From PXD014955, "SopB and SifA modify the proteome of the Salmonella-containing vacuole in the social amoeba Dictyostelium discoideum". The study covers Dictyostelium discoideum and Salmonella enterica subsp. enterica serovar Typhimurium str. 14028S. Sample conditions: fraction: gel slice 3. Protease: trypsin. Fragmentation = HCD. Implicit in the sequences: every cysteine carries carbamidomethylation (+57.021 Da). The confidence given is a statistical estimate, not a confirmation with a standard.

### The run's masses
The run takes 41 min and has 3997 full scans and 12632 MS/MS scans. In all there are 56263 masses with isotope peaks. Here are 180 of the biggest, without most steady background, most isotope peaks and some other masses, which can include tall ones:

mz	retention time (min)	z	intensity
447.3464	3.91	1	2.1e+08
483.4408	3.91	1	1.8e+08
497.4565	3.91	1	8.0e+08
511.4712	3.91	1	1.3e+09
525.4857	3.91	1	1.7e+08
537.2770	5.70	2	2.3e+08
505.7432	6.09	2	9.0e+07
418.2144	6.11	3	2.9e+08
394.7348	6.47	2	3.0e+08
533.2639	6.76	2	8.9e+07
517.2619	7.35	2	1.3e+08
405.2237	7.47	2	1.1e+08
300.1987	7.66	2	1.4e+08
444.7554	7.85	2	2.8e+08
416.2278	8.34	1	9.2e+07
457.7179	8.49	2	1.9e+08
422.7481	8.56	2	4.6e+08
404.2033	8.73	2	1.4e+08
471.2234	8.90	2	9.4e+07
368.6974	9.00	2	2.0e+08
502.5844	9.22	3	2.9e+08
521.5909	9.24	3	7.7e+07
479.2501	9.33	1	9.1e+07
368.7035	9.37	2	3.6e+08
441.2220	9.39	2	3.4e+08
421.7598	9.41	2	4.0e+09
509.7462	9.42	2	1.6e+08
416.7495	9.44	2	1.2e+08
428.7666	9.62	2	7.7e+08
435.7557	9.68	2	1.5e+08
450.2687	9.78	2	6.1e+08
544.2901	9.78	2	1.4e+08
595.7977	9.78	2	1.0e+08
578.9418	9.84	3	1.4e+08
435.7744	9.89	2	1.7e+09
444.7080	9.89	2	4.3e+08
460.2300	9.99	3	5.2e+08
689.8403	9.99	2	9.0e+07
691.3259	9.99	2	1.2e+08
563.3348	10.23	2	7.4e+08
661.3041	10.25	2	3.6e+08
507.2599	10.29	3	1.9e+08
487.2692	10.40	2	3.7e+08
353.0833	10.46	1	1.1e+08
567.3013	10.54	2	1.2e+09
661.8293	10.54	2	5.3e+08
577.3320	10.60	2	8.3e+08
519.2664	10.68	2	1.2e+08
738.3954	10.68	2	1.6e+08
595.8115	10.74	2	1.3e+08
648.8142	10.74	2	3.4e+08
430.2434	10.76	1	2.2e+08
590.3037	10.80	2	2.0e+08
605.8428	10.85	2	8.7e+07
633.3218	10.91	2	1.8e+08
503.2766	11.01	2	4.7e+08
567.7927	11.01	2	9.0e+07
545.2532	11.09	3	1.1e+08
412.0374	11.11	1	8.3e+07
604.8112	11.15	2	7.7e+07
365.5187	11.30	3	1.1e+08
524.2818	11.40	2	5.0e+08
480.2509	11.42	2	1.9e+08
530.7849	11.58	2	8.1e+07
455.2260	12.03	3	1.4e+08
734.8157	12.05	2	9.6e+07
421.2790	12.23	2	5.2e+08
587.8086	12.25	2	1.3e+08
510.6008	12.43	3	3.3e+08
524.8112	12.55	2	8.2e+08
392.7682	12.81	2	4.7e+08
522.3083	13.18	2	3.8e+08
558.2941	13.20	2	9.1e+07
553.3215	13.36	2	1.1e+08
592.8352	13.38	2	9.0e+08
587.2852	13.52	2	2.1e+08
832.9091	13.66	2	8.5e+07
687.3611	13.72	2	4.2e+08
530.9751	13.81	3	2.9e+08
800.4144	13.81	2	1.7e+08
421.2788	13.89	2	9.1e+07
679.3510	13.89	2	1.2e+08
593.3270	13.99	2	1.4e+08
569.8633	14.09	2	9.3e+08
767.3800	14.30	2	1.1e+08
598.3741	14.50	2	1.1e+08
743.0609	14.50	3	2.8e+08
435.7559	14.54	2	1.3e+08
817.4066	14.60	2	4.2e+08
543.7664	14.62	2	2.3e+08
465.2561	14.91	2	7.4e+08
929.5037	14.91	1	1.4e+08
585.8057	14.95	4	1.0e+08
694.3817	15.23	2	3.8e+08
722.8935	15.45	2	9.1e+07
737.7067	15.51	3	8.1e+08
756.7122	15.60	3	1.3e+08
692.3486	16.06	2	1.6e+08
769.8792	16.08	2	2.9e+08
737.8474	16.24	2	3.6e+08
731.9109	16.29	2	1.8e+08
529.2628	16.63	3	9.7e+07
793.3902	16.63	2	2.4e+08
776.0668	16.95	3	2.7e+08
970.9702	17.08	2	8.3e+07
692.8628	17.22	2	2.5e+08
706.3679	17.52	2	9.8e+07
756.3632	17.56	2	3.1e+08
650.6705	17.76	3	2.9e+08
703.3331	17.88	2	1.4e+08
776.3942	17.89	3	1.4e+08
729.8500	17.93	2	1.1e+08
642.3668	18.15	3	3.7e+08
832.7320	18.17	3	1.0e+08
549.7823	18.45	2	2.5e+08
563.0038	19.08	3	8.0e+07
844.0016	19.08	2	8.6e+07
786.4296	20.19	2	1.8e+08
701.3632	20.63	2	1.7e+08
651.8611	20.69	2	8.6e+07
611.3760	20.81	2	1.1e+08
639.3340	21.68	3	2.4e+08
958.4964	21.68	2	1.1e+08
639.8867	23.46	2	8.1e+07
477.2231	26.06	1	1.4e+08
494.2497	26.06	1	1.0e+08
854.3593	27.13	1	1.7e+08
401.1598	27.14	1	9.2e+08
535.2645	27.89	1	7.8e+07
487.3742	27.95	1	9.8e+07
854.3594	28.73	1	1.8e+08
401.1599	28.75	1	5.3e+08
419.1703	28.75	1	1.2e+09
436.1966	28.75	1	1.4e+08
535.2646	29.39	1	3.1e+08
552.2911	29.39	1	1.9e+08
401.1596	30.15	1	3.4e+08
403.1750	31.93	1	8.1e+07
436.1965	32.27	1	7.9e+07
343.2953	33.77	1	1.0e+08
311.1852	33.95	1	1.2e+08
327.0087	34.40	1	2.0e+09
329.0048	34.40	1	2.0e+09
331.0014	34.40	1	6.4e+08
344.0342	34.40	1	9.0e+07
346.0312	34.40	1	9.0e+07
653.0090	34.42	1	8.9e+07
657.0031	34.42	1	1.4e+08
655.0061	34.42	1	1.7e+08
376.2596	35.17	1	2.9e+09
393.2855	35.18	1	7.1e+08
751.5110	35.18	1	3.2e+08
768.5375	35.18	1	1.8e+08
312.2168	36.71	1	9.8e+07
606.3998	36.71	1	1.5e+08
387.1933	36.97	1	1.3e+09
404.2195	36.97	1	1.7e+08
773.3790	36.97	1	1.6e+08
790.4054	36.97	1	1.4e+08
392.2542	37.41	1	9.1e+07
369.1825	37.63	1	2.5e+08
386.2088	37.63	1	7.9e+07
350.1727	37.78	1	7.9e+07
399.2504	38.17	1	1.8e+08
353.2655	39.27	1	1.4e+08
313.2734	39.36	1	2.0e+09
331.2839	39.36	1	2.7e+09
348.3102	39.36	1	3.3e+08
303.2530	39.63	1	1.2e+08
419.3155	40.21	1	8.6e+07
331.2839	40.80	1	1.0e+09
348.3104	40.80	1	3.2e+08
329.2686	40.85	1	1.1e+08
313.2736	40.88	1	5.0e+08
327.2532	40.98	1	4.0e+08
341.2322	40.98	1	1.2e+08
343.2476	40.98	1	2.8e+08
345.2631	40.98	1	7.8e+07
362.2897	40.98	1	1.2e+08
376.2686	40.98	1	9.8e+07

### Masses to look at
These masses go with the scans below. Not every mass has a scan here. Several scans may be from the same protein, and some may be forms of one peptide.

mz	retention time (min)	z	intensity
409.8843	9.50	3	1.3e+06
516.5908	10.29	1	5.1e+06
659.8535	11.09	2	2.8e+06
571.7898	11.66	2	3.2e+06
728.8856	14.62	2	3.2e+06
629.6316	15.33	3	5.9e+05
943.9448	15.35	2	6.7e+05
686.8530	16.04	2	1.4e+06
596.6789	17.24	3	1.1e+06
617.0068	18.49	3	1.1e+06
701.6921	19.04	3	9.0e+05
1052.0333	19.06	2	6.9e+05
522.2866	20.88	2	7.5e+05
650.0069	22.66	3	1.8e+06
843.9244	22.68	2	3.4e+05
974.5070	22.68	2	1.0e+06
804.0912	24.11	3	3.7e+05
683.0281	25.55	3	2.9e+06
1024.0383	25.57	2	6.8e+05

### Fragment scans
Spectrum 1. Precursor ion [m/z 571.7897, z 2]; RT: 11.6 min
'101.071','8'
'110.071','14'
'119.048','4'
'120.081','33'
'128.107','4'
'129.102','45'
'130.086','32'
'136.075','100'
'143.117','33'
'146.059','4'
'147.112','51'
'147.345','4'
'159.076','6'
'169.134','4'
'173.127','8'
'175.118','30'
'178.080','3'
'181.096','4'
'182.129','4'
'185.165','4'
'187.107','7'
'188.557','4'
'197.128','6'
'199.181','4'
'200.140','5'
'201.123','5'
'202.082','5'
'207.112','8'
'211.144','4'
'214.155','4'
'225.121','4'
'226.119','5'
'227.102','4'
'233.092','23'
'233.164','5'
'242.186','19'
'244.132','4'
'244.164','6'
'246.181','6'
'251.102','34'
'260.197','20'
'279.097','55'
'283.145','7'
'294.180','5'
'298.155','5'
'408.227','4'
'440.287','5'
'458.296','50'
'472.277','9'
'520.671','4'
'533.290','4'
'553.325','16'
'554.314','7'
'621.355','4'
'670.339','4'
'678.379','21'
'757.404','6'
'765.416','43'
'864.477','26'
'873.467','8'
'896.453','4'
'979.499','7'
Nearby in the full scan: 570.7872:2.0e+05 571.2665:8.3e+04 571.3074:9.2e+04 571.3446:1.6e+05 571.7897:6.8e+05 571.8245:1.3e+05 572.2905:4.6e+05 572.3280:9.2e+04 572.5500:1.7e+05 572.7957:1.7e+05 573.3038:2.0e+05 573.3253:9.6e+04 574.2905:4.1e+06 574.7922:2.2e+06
Fragment assignments:
147.112	y1 +K
260.197	y2 +L
458.296	y4 +PT
621.355	y5 +Y
678.379	y6 +G
765.416	y7 +S
864.477	y8 +V
979.499	y9 +D
279.097	b2 +YD
129.102	y1-H2O
130.086	y1-NH3
242.186	y2-H2O
440.287	y4-H2O
251.102	a2
187.107	VS internal
136.075	imm. Y
ID: YDVSGYPTLK
Estimated confidence: confident, 99%
Source protein: Protein disulfide-isomerase 1 (pdi1, Q86IA3)

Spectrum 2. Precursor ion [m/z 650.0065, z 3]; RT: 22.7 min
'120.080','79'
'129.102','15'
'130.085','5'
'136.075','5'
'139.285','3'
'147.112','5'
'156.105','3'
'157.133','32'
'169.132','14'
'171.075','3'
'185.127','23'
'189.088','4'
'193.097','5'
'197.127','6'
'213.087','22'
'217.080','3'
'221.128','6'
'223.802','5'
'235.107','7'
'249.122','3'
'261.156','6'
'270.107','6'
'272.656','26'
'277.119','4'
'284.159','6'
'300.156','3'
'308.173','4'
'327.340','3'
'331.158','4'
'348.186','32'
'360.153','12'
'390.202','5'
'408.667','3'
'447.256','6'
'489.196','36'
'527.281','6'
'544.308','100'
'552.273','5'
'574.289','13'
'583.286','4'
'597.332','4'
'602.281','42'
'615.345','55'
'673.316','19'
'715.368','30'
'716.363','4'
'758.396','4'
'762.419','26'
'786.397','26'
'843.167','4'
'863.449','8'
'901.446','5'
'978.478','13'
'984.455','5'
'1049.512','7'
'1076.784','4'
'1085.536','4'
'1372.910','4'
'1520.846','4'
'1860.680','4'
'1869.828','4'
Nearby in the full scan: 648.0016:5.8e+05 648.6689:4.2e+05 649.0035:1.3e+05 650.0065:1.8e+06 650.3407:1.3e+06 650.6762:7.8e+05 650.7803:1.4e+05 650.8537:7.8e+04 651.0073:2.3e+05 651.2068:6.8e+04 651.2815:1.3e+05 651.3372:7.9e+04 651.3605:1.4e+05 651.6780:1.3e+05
Fragment assignments:
147.112	y1 +K
261.156	y2 +N
348.186	y3 +S
447.256	y4 +V
544.308	y5 +P
272.656	y5 2+
615.345	y6 +A
308.173	y6 2+
762.419	y7 +F
863.449	y8 +T
978.478	y9 +D
1049.512	y10 +A
185.127	b2 +LA
673.316	b6
786.397	b7 +I
1085.536	b10 +LAD
129.102	y1-H2O
130.085	y1-NH3
331.158	y3-NH3
527.281	y5-NH3
597.332	y6-H2O
157.133	a2
169.132	PV-CO internal
189.088	DT-CO internal
197.127	PV internal
213.087	PD internal
217.080	DT internal
221.128	TF-CO internal
249.122	TF internal
277.119	FE internal
284.159	PVS internal
300.156	LAD internal
360.153	PDF internal
390.202	FEI internal
489.196	PDFE internal
602.281	PDFEI internal
120.080	imm. F
ID: LAPDFEILADTFAPVSNK
Estimated confidence: confident, 99%
Source protein: Protein disulfide-isomerase 1 (pdi1, Q86IA3)

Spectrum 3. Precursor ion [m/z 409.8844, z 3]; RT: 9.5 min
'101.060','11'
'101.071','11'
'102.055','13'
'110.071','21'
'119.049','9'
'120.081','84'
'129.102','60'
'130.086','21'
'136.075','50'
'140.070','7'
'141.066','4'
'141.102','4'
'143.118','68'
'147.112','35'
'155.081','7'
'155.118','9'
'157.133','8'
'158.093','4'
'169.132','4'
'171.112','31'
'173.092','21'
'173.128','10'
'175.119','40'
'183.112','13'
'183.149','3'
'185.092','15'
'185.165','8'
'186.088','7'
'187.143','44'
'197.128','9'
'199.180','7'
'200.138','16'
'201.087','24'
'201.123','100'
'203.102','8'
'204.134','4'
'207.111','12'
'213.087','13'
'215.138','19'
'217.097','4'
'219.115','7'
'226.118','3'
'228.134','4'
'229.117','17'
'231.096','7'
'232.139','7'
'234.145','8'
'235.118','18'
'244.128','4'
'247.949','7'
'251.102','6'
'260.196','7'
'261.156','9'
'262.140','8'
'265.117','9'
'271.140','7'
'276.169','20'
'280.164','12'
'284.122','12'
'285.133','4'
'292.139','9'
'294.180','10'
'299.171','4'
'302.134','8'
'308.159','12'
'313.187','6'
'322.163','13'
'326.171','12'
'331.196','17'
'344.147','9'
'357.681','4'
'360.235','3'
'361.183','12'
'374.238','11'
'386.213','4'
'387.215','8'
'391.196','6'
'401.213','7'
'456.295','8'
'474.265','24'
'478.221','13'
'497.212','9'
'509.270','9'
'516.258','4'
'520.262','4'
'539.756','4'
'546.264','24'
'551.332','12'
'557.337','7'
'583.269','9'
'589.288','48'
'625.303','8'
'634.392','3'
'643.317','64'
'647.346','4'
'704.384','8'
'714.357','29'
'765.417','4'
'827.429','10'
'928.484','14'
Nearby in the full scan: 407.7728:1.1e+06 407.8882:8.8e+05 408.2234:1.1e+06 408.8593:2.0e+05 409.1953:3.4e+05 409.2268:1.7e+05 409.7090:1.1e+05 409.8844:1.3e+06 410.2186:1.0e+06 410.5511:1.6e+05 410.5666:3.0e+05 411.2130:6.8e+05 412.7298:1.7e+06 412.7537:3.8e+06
Fragment assignments:
147.112	y1 +K
262.140	y2 +D
546.264	y4 +HF
643.317	y5 +P
322.163	y5 2+
714.357	y6 +A
357.681	y6 2+
827.429	y7 +L
928.484	y8 +T
171.112	b2 +VA
129.102	y1-H2O
130.086	y1-NH3
244.128	y2-H2O
391.196	y3-H2O
625.303	y5-H2O
520.262	y9-H2O 2+
401.213	b8-H2O 2+
143.118	a2
284.122	AET-H2O internal
302.134	AET internal
497.212	PHFD internal
102.055	imm. E
110.071	imm. H
120.081	imm. F
ID: VAETLAPHFDK
Estimated confidence: confident, 99%
Source protein: Probable importin-5 homolog (DDB_G0291650, Q54EW3)

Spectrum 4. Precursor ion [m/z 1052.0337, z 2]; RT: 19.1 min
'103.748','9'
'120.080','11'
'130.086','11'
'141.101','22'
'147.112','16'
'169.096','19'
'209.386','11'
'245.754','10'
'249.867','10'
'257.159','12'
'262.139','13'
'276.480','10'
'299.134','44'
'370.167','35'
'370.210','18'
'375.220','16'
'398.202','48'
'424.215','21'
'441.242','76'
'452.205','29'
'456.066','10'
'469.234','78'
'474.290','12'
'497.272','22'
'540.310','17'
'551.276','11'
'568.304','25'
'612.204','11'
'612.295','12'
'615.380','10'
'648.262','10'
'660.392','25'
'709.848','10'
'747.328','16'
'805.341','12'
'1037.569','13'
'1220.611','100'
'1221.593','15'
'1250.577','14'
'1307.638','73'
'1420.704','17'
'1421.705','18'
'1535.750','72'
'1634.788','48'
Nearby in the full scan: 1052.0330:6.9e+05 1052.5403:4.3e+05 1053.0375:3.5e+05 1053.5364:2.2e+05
Fragment assignments:
147.112	y1 +K
262.139	y2 +D
375.220	y3 +L
474.290	y4 +V
660.392	y6 +SV
1220.611	y11
1307.638	y12 +S
1420.704	y13 +L
1535.750	y14 +D
1634.788	y15 +V
169.096	b2 +AP
370.167	b4 +SN
469.234	b5 +V
568.304	b6 +V
130.086	y1-NH3
452.205	b5-NH3
551.276	b6-NH3
141.101	a2
441.242	a5
540.310	a6
299.134	PSN internal
398.202	PSNV internal
497.272	PSNVV internal
612.295	PSNVVD internal
648.262	PSNFDS internal
120.080	imm. F
1421.705	y13 iso1
ID: APSNVVDLSPSNFDSVVLDK
Estimated confidence: confident, 99%
Source protein: Protein disulfide-isomerase 1 (pdi1, Q86IA3)

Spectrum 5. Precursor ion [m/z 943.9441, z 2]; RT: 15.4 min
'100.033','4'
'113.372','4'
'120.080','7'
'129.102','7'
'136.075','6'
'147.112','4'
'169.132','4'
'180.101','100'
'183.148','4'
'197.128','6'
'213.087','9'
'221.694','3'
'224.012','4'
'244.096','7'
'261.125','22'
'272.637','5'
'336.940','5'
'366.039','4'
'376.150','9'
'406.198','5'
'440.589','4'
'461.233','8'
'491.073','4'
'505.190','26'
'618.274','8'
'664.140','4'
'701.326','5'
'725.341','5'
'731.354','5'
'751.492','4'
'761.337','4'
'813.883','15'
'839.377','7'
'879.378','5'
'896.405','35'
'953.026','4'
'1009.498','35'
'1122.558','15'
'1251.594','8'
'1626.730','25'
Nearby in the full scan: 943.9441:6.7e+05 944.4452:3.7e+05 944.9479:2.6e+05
Fragment assignments:
147.112	y1 +K
461.233	y4 +ANE
725.341	y6 +TY
839.377	y7 +N
896.405	y8 +G
1009.498	y9 +L
1122.558	y10 +I
813.883	y14 2+
261.125	b2 +LM(ox)
129.102	y1-H2O
879.378	y8-NH3
197.128	b2-CH4SO
376.150	PDY internal
406.198	YEI internal
505.190	PDYE internal
618.274	PDYEI internal
731.354	PDYEIL internal
136.075	imm. Y
ID: LM(ox)PDYEILGNTYANEK
Estimated confidence: confident, 99%
Source protein: Protein disulfide-isomerase 1 (pdi1, Q86IA3)

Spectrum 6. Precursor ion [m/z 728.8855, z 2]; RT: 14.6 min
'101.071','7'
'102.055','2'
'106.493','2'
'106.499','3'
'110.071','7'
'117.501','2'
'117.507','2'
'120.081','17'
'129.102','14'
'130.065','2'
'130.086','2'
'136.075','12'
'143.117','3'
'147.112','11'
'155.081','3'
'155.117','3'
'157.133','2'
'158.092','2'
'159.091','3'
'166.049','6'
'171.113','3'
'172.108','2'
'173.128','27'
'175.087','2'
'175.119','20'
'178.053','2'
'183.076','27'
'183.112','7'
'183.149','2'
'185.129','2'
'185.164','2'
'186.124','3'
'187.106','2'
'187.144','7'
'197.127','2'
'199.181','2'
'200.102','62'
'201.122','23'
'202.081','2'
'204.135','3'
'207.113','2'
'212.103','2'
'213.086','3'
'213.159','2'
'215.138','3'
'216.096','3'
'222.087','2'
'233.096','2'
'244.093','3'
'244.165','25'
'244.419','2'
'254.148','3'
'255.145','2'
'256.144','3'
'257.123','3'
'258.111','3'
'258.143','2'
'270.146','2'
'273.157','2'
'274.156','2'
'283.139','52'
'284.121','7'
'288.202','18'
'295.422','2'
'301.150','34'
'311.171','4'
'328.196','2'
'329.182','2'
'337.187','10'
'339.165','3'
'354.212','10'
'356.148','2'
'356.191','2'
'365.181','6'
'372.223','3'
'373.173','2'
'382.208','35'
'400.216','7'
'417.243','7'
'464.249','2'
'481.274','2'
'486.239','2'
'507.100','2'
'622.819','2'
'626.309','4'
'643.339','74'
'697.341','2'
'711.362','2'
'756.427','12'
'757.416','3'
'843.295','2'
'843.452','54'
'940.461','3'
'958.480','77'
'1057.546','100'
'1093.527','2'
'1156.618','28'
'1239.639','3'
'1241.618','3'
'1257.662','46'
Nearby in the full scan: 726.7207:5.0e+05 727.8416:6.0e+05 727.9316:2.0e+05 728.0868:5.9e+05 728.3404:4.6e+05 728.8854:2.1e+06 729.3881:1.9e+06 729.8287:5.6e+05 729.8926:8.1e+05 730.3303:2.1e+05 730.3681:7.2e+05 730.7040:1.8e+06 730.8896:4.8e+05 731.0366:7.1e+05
Fragment assignments:
175.119	y1 +R
288.202	y2 +L
417.243	y3 +E
643.339	y5 +PE
756.427	y6 +L
843.452	y7 +S
958.480	y8 +D
1057.546	y9 +V
1156.618	y10 +V
1257.662	y11 +T
200.102	b2 +AQ
301.150	b3 +T
400.216	b4 +V
158.092	y1-NH3
626.309	y5-NH3
940.461	y8-H2O
183.076	b2-NH3
283.139	b3-H2O
284.121	b3-NH3
382.208	b4-H2O
481.274	b5-H2O
172.108	a2
273.157	a3
372.223	a4
173.128	TV-CO internal
183.112	TV-H2O internal
201.122	TV internal
311.171	QTV-H2O internal
329.182	QTV internal
101.071	imm. Q
102.055	imm. E
ID: AQTVVDSLPEELR
Estimated confidence: confident, 99%
Source protein: Protein disulfide-isomerase 1 (pdi1, Q86IA3)

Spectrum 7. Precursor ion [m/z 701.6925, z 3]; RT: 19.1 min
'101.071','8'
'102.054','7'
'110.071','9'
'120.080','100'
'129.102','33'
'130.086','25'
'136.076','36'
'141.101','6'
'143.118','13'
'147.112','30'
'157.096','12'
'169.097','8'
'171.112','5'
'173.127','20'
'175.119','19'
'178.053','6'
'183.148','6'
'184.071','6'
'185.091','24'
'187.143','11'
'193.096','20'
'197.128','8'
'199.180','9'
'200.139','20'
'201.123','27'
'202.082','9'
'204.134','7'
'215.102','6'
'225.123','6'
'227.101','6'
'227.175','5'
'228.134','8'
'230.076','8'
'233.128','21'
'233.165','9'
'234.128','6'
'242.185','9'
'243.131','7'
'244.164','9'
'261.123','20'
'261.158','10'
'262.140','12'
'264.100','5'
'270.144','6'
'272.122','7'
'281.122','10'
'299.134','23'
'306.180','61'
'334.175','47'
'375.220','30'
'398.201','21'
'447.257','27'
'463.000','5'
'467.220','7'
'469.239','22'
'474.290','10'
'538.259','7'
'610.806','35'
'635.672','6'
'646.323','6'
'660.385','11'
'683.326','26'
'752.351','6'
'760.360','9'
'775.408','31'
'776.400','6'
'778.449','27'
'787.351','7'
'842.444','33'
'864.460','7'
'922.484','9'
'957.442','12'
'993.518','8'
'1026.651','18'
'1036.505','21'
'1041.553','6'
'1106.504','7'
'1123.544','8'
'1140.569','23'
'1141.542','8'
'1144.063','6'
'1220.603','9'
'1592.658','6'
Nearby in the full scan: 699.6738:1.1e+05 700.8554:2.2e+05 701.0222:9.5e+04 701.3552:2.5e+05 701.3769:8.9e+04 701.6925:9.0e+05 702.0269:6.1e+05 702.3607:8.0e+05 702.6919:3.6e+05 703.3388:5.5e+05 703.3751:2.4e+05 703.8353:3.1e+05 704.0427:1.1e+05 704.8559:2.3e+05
Same neutral mass as scan 4, at another charge and at about the same time. The peaks in common include that scan's b2, b5, y1, y2, y3, y4, y6 and y11.
Fragment assignments:
147.112	y1 +K
262.140	y2 +D
375.220	y3 +L
474.290	y4 +V
660.385	y6 +SV
775.408	y7 +D
922.484	y8 +F
1036.505	y9 +N
1123.544	y10 +S
1220.603	y11 +P
610.806	y11 2+
169.097	b2 +AP
469.239	b5 +SNV
683.326	b7 +VD
129.102	y1-H2O
130.086	y1-NH3
141.101	a2
228.134	a3
272.122	SPS internal
281.122	PSN-H2O internal
299.134	PSN internal
398.201	PSNV internal
120.080	imm. F
ID: APSNVVDLSPSNFDSVVLDK
Estimated confidence: confident, 99%
Source protein: Protein disulfide-isomerase 1 (pdi1, Q86IA3)

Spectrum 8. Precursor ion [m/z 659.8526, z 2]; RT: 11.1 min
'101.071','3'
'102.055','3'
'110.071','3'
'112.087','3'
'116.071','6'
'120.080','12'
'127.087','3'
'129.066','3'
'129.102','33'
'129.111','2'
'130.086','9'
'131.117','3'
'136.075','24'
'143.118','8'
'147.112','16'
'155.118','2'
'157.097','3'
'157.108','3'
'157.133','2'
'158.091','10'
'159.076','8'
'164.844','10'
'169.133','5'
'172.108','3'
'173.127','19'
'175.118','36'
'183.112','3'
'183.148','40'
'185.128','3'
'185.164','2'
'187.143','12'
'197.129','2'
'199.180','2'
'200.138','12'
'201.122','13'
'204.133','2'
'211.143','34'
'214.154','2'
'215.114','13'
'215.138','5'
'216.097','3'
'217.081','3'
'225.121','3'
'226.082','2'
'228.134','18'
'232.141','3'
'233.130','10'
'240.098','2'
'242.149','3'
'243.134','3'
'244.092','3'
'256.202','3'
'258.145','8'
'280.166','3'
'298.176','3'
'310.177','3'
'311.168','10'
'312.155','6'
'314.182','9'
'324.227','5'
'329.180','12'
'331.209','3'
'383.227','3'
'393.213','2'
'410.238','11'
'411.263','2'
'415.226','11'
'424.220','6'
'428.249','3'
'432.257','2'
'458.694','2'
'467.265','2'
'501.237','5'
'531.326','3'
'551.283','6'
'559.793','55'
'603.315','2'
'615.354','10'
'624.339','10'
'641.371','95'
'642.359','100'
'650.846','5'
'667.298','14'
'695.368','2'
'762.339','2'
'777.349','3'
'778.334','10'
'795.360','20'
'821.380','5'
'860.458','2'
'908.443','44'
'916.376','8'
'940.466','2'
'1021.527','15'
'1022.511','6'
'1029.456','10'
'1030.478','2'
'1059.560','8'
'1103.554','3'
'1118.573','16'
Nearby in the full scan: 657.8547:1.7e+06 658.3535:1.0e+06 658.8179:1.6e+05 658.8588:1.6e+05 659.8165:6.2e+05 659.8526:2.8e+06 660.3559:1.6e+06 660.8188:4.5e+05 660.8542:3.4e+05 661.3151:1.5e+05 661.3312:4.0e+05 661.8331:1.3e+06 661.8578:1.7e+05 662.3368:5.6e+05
Fragment assignments:
147.112	y1 +K
310.177	y2 +Y
424.220	y3 +N
667.298	y5 +NE
795.360	y6 +Q
908.443	y7 +L
1021.527	y8 +L
1118.573	y9 +P
559.793	y9 2+
603.315	y10 2+ +S
201.122	b2 +LS
298.176	b3 +P
411.263	b4 +L
129.102	y1-H2O
130.086	y1-NH3
777.349	y6-H2O
778.334	y6-NH3
551.283	y9-NH3 2+
183.112	b2-H2O
280.166	b3-H2O
173.127	a2
650.846	precursor-H2O 2+
324.227	PLL internal
695.368	PLLQNE internal
101.071	imm. Q
102.055	imm. E
136.075	imm. Y
ID: LSPLLQNENYK
Estimated confidence: confident, 99%
Source protein: Probable importin-5 homolog (DDB_G0291650, Q54EW3)

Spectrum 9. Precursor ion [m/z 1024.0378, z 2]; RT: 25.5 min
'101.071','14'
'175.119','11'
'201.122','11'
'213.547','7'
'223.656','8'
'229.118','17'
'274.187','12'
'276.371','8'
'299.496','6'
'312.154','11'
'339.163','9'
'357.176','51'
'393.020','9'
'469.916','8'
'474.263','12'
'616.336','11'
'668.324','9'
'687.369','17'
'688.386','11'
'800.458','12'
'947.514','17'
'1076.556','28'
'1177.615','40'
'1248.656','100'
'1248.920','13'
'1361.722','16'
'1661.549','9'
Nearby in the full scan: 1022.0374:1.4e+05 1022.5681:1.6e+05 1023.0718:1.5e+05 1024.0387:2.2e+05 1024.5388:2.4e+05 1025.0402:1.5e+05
Fragment assignments:
175.119	y1 +R
274.187	y2 +V
474.263	y4 +AE
616.336	y6 +AA
687.369	y7 +A
800.458	y8 +I
947.514	y9 +F
1076.556	y10 +E
1177.615	y11 +T
1248.656	y12 +A
1361.722	y13 +I
229.118	b2 +VE
357.176	b3 +Q
339.163	b3-H2O
668.324	b6-H2O
201.122	a2
101.071	imm. Q
ID: VEQLDTIATEFIAAAAEVR
Estimated confidence: confident, 99%
Source protein: Protein disulfide-isomerase 1 (pdi1, Q86IA3)

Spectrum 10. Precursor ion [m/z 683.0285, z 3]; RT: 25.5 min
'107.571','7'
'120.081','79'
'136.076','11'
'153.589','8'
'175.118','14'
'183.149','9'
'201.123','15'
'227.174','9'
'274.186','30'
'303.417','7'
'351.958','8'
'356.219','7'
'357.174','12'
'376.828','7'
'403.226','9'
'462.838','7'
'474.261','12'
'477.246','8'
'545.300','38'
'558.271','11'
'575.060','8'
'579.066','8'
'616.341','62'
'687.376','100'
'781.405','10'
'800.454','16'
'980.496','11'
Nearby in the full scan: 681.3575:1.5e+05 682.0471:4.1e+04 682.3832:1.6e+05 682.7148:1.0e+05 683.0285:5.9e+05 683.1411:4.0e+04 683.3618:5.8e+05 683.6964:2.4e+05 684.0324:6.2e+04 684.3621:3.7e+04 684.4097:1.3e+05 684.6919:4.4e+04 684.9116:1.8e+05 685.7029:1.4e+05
The same neutral mass as scan 9, at another charge and at about the same time. The peaks in common include scan 9's b3, y1, y2, y4, y6, y7 and y8.
Fragment assignments:
175.118	y1 +R
274.186	y2 +V
403.226	y3 +E
474.261	y4 +A
545.300	y5 +A
616.341	y6 +A
687.376	y7 +A
800.454	y8 +I
357.174	b3 +VEQ
781.405	b7-H2O
201.123	a2
120.081	imm. F
ID: VEQLDTIATEFIAAAAEVR
Estimated confidence: confident, 99%
Source protein: Protein disulfide-isomerase 1 (pdi1, Q86IA3)

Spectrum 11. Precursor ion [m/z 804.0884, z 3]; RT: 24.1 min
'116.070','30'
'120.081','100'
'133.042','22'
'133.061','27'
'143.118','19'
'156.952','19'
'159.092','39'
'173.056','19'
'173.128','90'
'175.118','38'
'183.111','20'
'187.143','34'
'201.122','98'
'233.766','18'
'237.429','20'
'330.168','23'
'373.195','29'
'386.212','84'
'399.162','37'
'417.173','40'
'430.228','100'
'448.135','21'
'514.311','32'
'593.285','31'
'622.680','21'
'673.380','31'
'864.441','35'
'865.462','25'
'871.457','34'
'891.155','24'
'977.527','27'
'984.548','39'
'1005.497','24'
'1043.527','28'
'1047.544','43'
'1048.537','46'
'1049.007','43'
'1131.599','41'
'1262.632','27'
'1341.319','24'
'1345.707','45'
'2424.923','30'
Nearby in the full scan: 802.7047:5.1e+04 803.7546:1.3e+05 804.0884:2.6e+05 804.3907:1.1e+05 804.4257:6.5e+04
Fragment assignments:
175.118	y1 +R
386.212	y3 +PN
514.311	y4 +K
871.457	y7 +DEI
984.548	y8 +L
1131.599	y9 +F
673.380	y11 2+ +TL
1048.537	y17 2+
201.122	b2 +VT
183.111	b2-H2O
173.128	a2
120.081	imm. F
133.042	imm. C(cam)
ID: VTISNCEFLTLFLDEIKPNR as its M+1 isotope
Estimated confidence: fairly confident, 85%
Other candidates: VTISN(deam)CEFLTLFLDEIKPNR, doubtful, 5%
Source protein: Probable importin-5 homolog (DDB_G0291650, Q54EW3)

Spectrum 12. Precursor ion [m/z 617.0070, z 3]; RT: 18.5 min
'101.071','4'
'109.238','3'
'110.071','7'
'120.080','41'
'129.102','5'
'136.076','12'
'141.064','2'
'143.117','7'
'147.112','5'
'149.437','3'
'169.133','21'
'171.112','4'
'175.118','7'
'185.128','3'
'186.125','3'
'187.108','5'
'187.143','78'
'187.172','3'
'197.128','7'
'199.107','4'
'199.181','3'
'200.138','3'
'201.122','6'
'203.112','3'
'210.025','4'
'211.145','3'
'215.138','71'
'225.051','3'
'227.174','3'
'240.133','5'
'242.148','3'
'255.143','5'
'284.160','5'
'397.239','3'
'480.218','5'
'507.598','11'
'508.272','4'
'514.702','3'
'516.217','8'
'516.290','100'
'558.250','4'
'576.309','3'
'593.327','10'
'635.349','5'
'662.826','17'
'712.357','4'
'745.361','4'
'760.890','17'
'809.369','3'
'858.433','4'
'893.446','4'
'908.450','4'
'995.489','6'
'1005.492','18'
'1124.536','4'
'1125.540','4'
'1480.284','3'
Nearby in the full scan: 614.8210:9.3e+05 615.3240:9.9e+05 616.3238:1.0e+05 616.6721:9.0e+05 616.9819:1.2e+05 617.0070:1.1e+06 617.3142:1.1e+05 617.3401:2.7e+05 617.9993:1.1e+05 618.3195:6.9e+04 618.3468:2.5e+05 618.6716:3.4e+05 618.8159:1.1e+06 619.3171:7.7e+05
Fragment assignments:
175.118	y1 +R
516.290	y4 +PFP
745.361	y6 +ND
858.433	y7 +L
995.489	y8 +H
1124.536	y9 +E
662.826	y11 2+ +SL
712.357	y12 2+ +V
760.890	y13 2+ +P
507.598	y13 3+
215.138	b2 +TL
255.143	y2-NH3
197.128	b2-H2O
187.143	a2
187.108	VS internal
201.122	SL internal
227.174	LI internal
284.160	PVS internal
397.239	IPVS internal
480.218	HLND internal
110.071	imm. H
120.080	imm. F
1125.540	y9 iso1
ID: TLIPVSLEHLNDPFPR as its M+1 isotope
Estimated confidence: confident, 99%
Source protein: Probable importin-5 homolog (DDB_G0291650, Q54EW3)

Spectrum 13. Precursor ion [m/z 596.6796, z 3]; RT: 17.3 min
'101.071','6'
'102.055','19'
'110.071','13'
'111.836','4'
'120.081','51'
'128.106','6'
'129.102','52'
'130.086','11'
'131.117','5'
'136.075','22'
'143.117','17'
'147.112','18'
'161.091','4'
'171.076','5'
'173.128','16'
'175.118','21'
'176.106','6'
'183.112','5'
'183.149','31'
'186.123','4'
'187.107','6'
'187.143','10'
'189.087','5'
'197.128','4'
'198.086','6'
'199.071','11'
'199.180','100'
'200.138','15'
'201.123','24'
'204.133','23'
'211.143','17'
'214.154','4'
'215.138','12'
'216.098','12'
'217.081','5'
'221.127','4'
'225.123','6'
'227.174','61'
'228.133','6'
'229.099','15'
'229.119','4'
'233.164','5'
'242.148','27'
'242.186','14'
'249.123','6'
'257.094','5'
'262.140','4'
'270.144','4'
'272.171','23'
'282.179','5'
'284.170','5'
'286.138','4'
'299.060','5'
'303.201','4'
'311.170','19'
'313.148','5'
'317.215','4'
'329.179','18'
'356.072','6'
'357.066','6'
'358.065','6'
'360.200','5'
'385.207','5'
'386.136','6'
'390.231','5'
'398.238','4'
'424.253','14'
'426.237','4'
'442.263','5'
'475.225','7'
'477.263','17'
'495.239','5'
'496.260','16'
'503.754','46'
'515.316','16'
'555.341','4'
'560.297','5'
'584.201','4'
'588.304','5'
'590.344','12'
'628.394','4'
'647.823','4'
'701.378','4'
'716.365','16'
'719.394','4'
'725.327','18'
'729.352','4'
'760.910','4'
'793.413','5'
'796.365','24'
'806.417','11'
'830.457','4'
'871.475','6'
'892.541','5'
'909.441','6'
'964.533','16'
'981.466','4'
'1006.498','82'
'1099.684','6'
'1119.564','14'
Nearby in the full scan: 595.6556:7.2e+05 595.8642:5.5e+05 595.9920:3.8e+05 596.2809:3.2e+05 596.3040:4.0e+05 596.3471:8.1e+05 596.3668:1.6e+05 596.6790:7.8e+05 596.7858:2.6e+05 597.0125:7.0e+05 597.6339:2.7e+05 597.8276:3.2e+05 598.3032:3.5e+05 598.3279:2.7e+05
Fragment assignments:
175.118	y1 +R
272.171	y2 +P
496.260	y4 +SH
725.327	y6 +ND
796.365	y7 +A
909.441	y8 +L
1006.498	y9 +P
503.754	y9 2+
560.297	y10 2+ +L
227.174	b2 +LI
555.341	b5 +IQS
495.239	y9-NH3 2+
199.180	a2
590.344	precursor-H2O 3+
282.179	PLA internal
311.170	IQS-H2O internal
329.179	IQS internal
442.263	IIQS internal
101.071	imm. Q
110.071	imm. H
ID: LIIQSILPLANDSHPR as its M+1 isotope
Estimated confidence: confident, 99%
Source protein: Probable importin-5 homolog (DDB_G0291650, Q54EW3)

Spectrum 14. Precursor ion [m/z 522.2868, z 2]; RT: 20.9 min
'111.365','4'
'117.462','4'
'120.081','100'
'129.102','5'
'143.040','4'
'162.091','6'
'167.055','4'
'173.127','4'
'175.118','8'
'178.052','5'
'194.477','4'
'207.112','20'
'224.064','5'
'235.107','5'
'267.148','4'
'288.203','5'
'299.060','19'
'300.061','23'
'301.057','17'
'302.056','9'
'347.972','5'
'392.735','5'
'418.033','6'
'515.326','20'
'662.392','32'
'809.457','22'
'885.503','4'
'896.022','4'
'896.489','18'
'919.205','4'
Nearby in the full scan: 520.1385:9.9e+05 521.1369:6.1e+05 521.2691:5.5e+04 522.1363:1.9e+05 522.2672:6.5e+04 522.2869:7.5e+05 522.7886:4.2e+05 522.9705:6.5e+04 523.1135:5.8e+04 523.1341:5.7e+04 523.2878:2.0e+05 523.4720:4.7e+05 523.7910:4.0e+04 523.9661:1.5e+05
Fragment assignments:
175.118	y1 +R
288.203	y2 +I
515.326	y4 +NL
662.392	y5 +F
809.457	y6 +F
896.489	y7 +S
235.107	b2 +FS
207.112	a2
120.081	imm. F
ID: FSFFNLIR
Estimated confidence: confident, 99%
Source protein: Protein YIPF1 homolog (yipf1, Q54TS4)

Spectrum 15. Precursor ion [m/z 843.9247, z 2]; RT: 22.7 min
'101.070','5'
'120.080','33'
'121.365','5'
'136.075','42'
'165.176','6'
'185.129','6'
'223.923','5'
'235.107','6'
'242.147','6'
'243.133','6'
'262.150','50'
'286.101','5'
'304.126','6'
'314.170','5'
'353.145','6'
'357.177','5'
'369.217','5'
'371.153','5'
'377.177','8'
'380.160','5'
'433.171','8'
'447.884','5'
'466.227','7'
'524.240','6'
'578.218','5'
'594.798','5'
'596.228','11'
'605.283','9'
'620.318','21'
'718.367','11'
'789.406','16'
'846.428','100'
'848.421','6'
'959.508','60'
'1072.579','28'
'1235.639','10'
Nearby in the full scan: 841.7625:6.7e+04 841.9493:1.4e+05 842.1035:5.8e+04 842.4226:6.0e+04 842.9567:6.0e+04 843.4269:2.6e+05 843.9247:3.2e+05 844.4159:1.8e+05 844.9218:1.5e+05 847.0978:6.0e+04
Fragment assignments:
262.150	y2 +SR
377.177	y3 +D
605.283	y5 +ID
718.367	y6 +I
789.406	y7 +A
846.428	y8 +G
959.508	y9 +I
1072.579	y10 +L
1235.639	y11 +Y
286.101	b3-H2O
433.171	b4-H2O
596.228	b5-H2O
185.129	AI internal
235.107	SF internal
242.147	IGA internal
120.080	imm. F
136.075	imm. Y
ID: ESSFYLIGAIIDDSR as its M+1 isotope
Estimated confidence: confident, 99%
Source protein: Probable importin-5 homolog (DDB_G0291650, Q54EW3)

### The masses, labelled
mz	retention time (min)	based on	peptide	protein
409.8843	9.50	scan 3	VAETLAPHFDK	DDB_G0291650
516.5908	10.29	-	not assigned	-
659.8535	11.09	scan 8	LSPLLQNENYK	DDB_G0291650
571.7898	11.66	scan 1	YDVSGYPTLK	pdi1
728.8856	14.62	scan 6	AQTVVDSLPEELR	pdi1
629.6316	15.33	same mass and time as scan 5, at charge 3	LM(ox)PDYEILGNTYANEK	pdi1
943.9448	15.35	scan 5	LM(ox)PDYEILGNTYANEK	pdi1
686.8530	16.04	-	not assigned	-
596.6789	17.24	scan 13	LIIQSILPLANDSHPR as its M+1 isotope	DDB_G0291650
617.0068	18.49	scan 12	TLIPVSLEHLNDPFPR as its M+1 isotope	DDB_G0291650
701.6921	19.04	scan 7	APSNVVDLSPSNFDSVVLDK	pdi1
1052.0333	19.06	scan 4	APSNVVDLSPSNFDSVVLDK	pdi1
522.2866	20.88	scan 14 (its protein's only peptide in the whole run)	FSFFNLIR	yipf1 (rests on one peptide)
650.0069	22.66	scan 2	LAPDFEILADTFAPVSNK	pdi1
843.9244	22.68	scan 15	ESSFYLIGAIIDDSR as its M+1 isotope	DDB_G0291650
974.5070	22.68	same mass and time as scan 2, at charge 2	LAPDFEILADTFAPVSNK	pdi1
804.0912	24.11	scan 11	VTISNCEFLTLFLDEIKPNR as its M+1 isotope	DDB_G0291650
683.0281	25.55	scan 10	VEQLDTIATEFIAAAAEVR	pdi1
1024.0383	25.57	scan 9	VEQLDTIATEFIAAAAEVR	pdi1

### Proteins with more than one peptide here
- Scans 1, 2, 4, 5, 6, 7, 9 and 10: 6 peptides of Protein disulfide-isomerase 1 (pdi1, Q86IA3). These scans cover residues 57-74, 94-103, 140-159, 178-193, 269-287 and 294-306 of its 363 residues.
- Scans 3, 8, 11, 12, 13 and 15: 6 peptides of Probable importin-5 homolog (DDB_G0291650, Q54EW3). These scans cover residues 144-169, 394-409, 435-470 and 482-492 of its 1067 residues.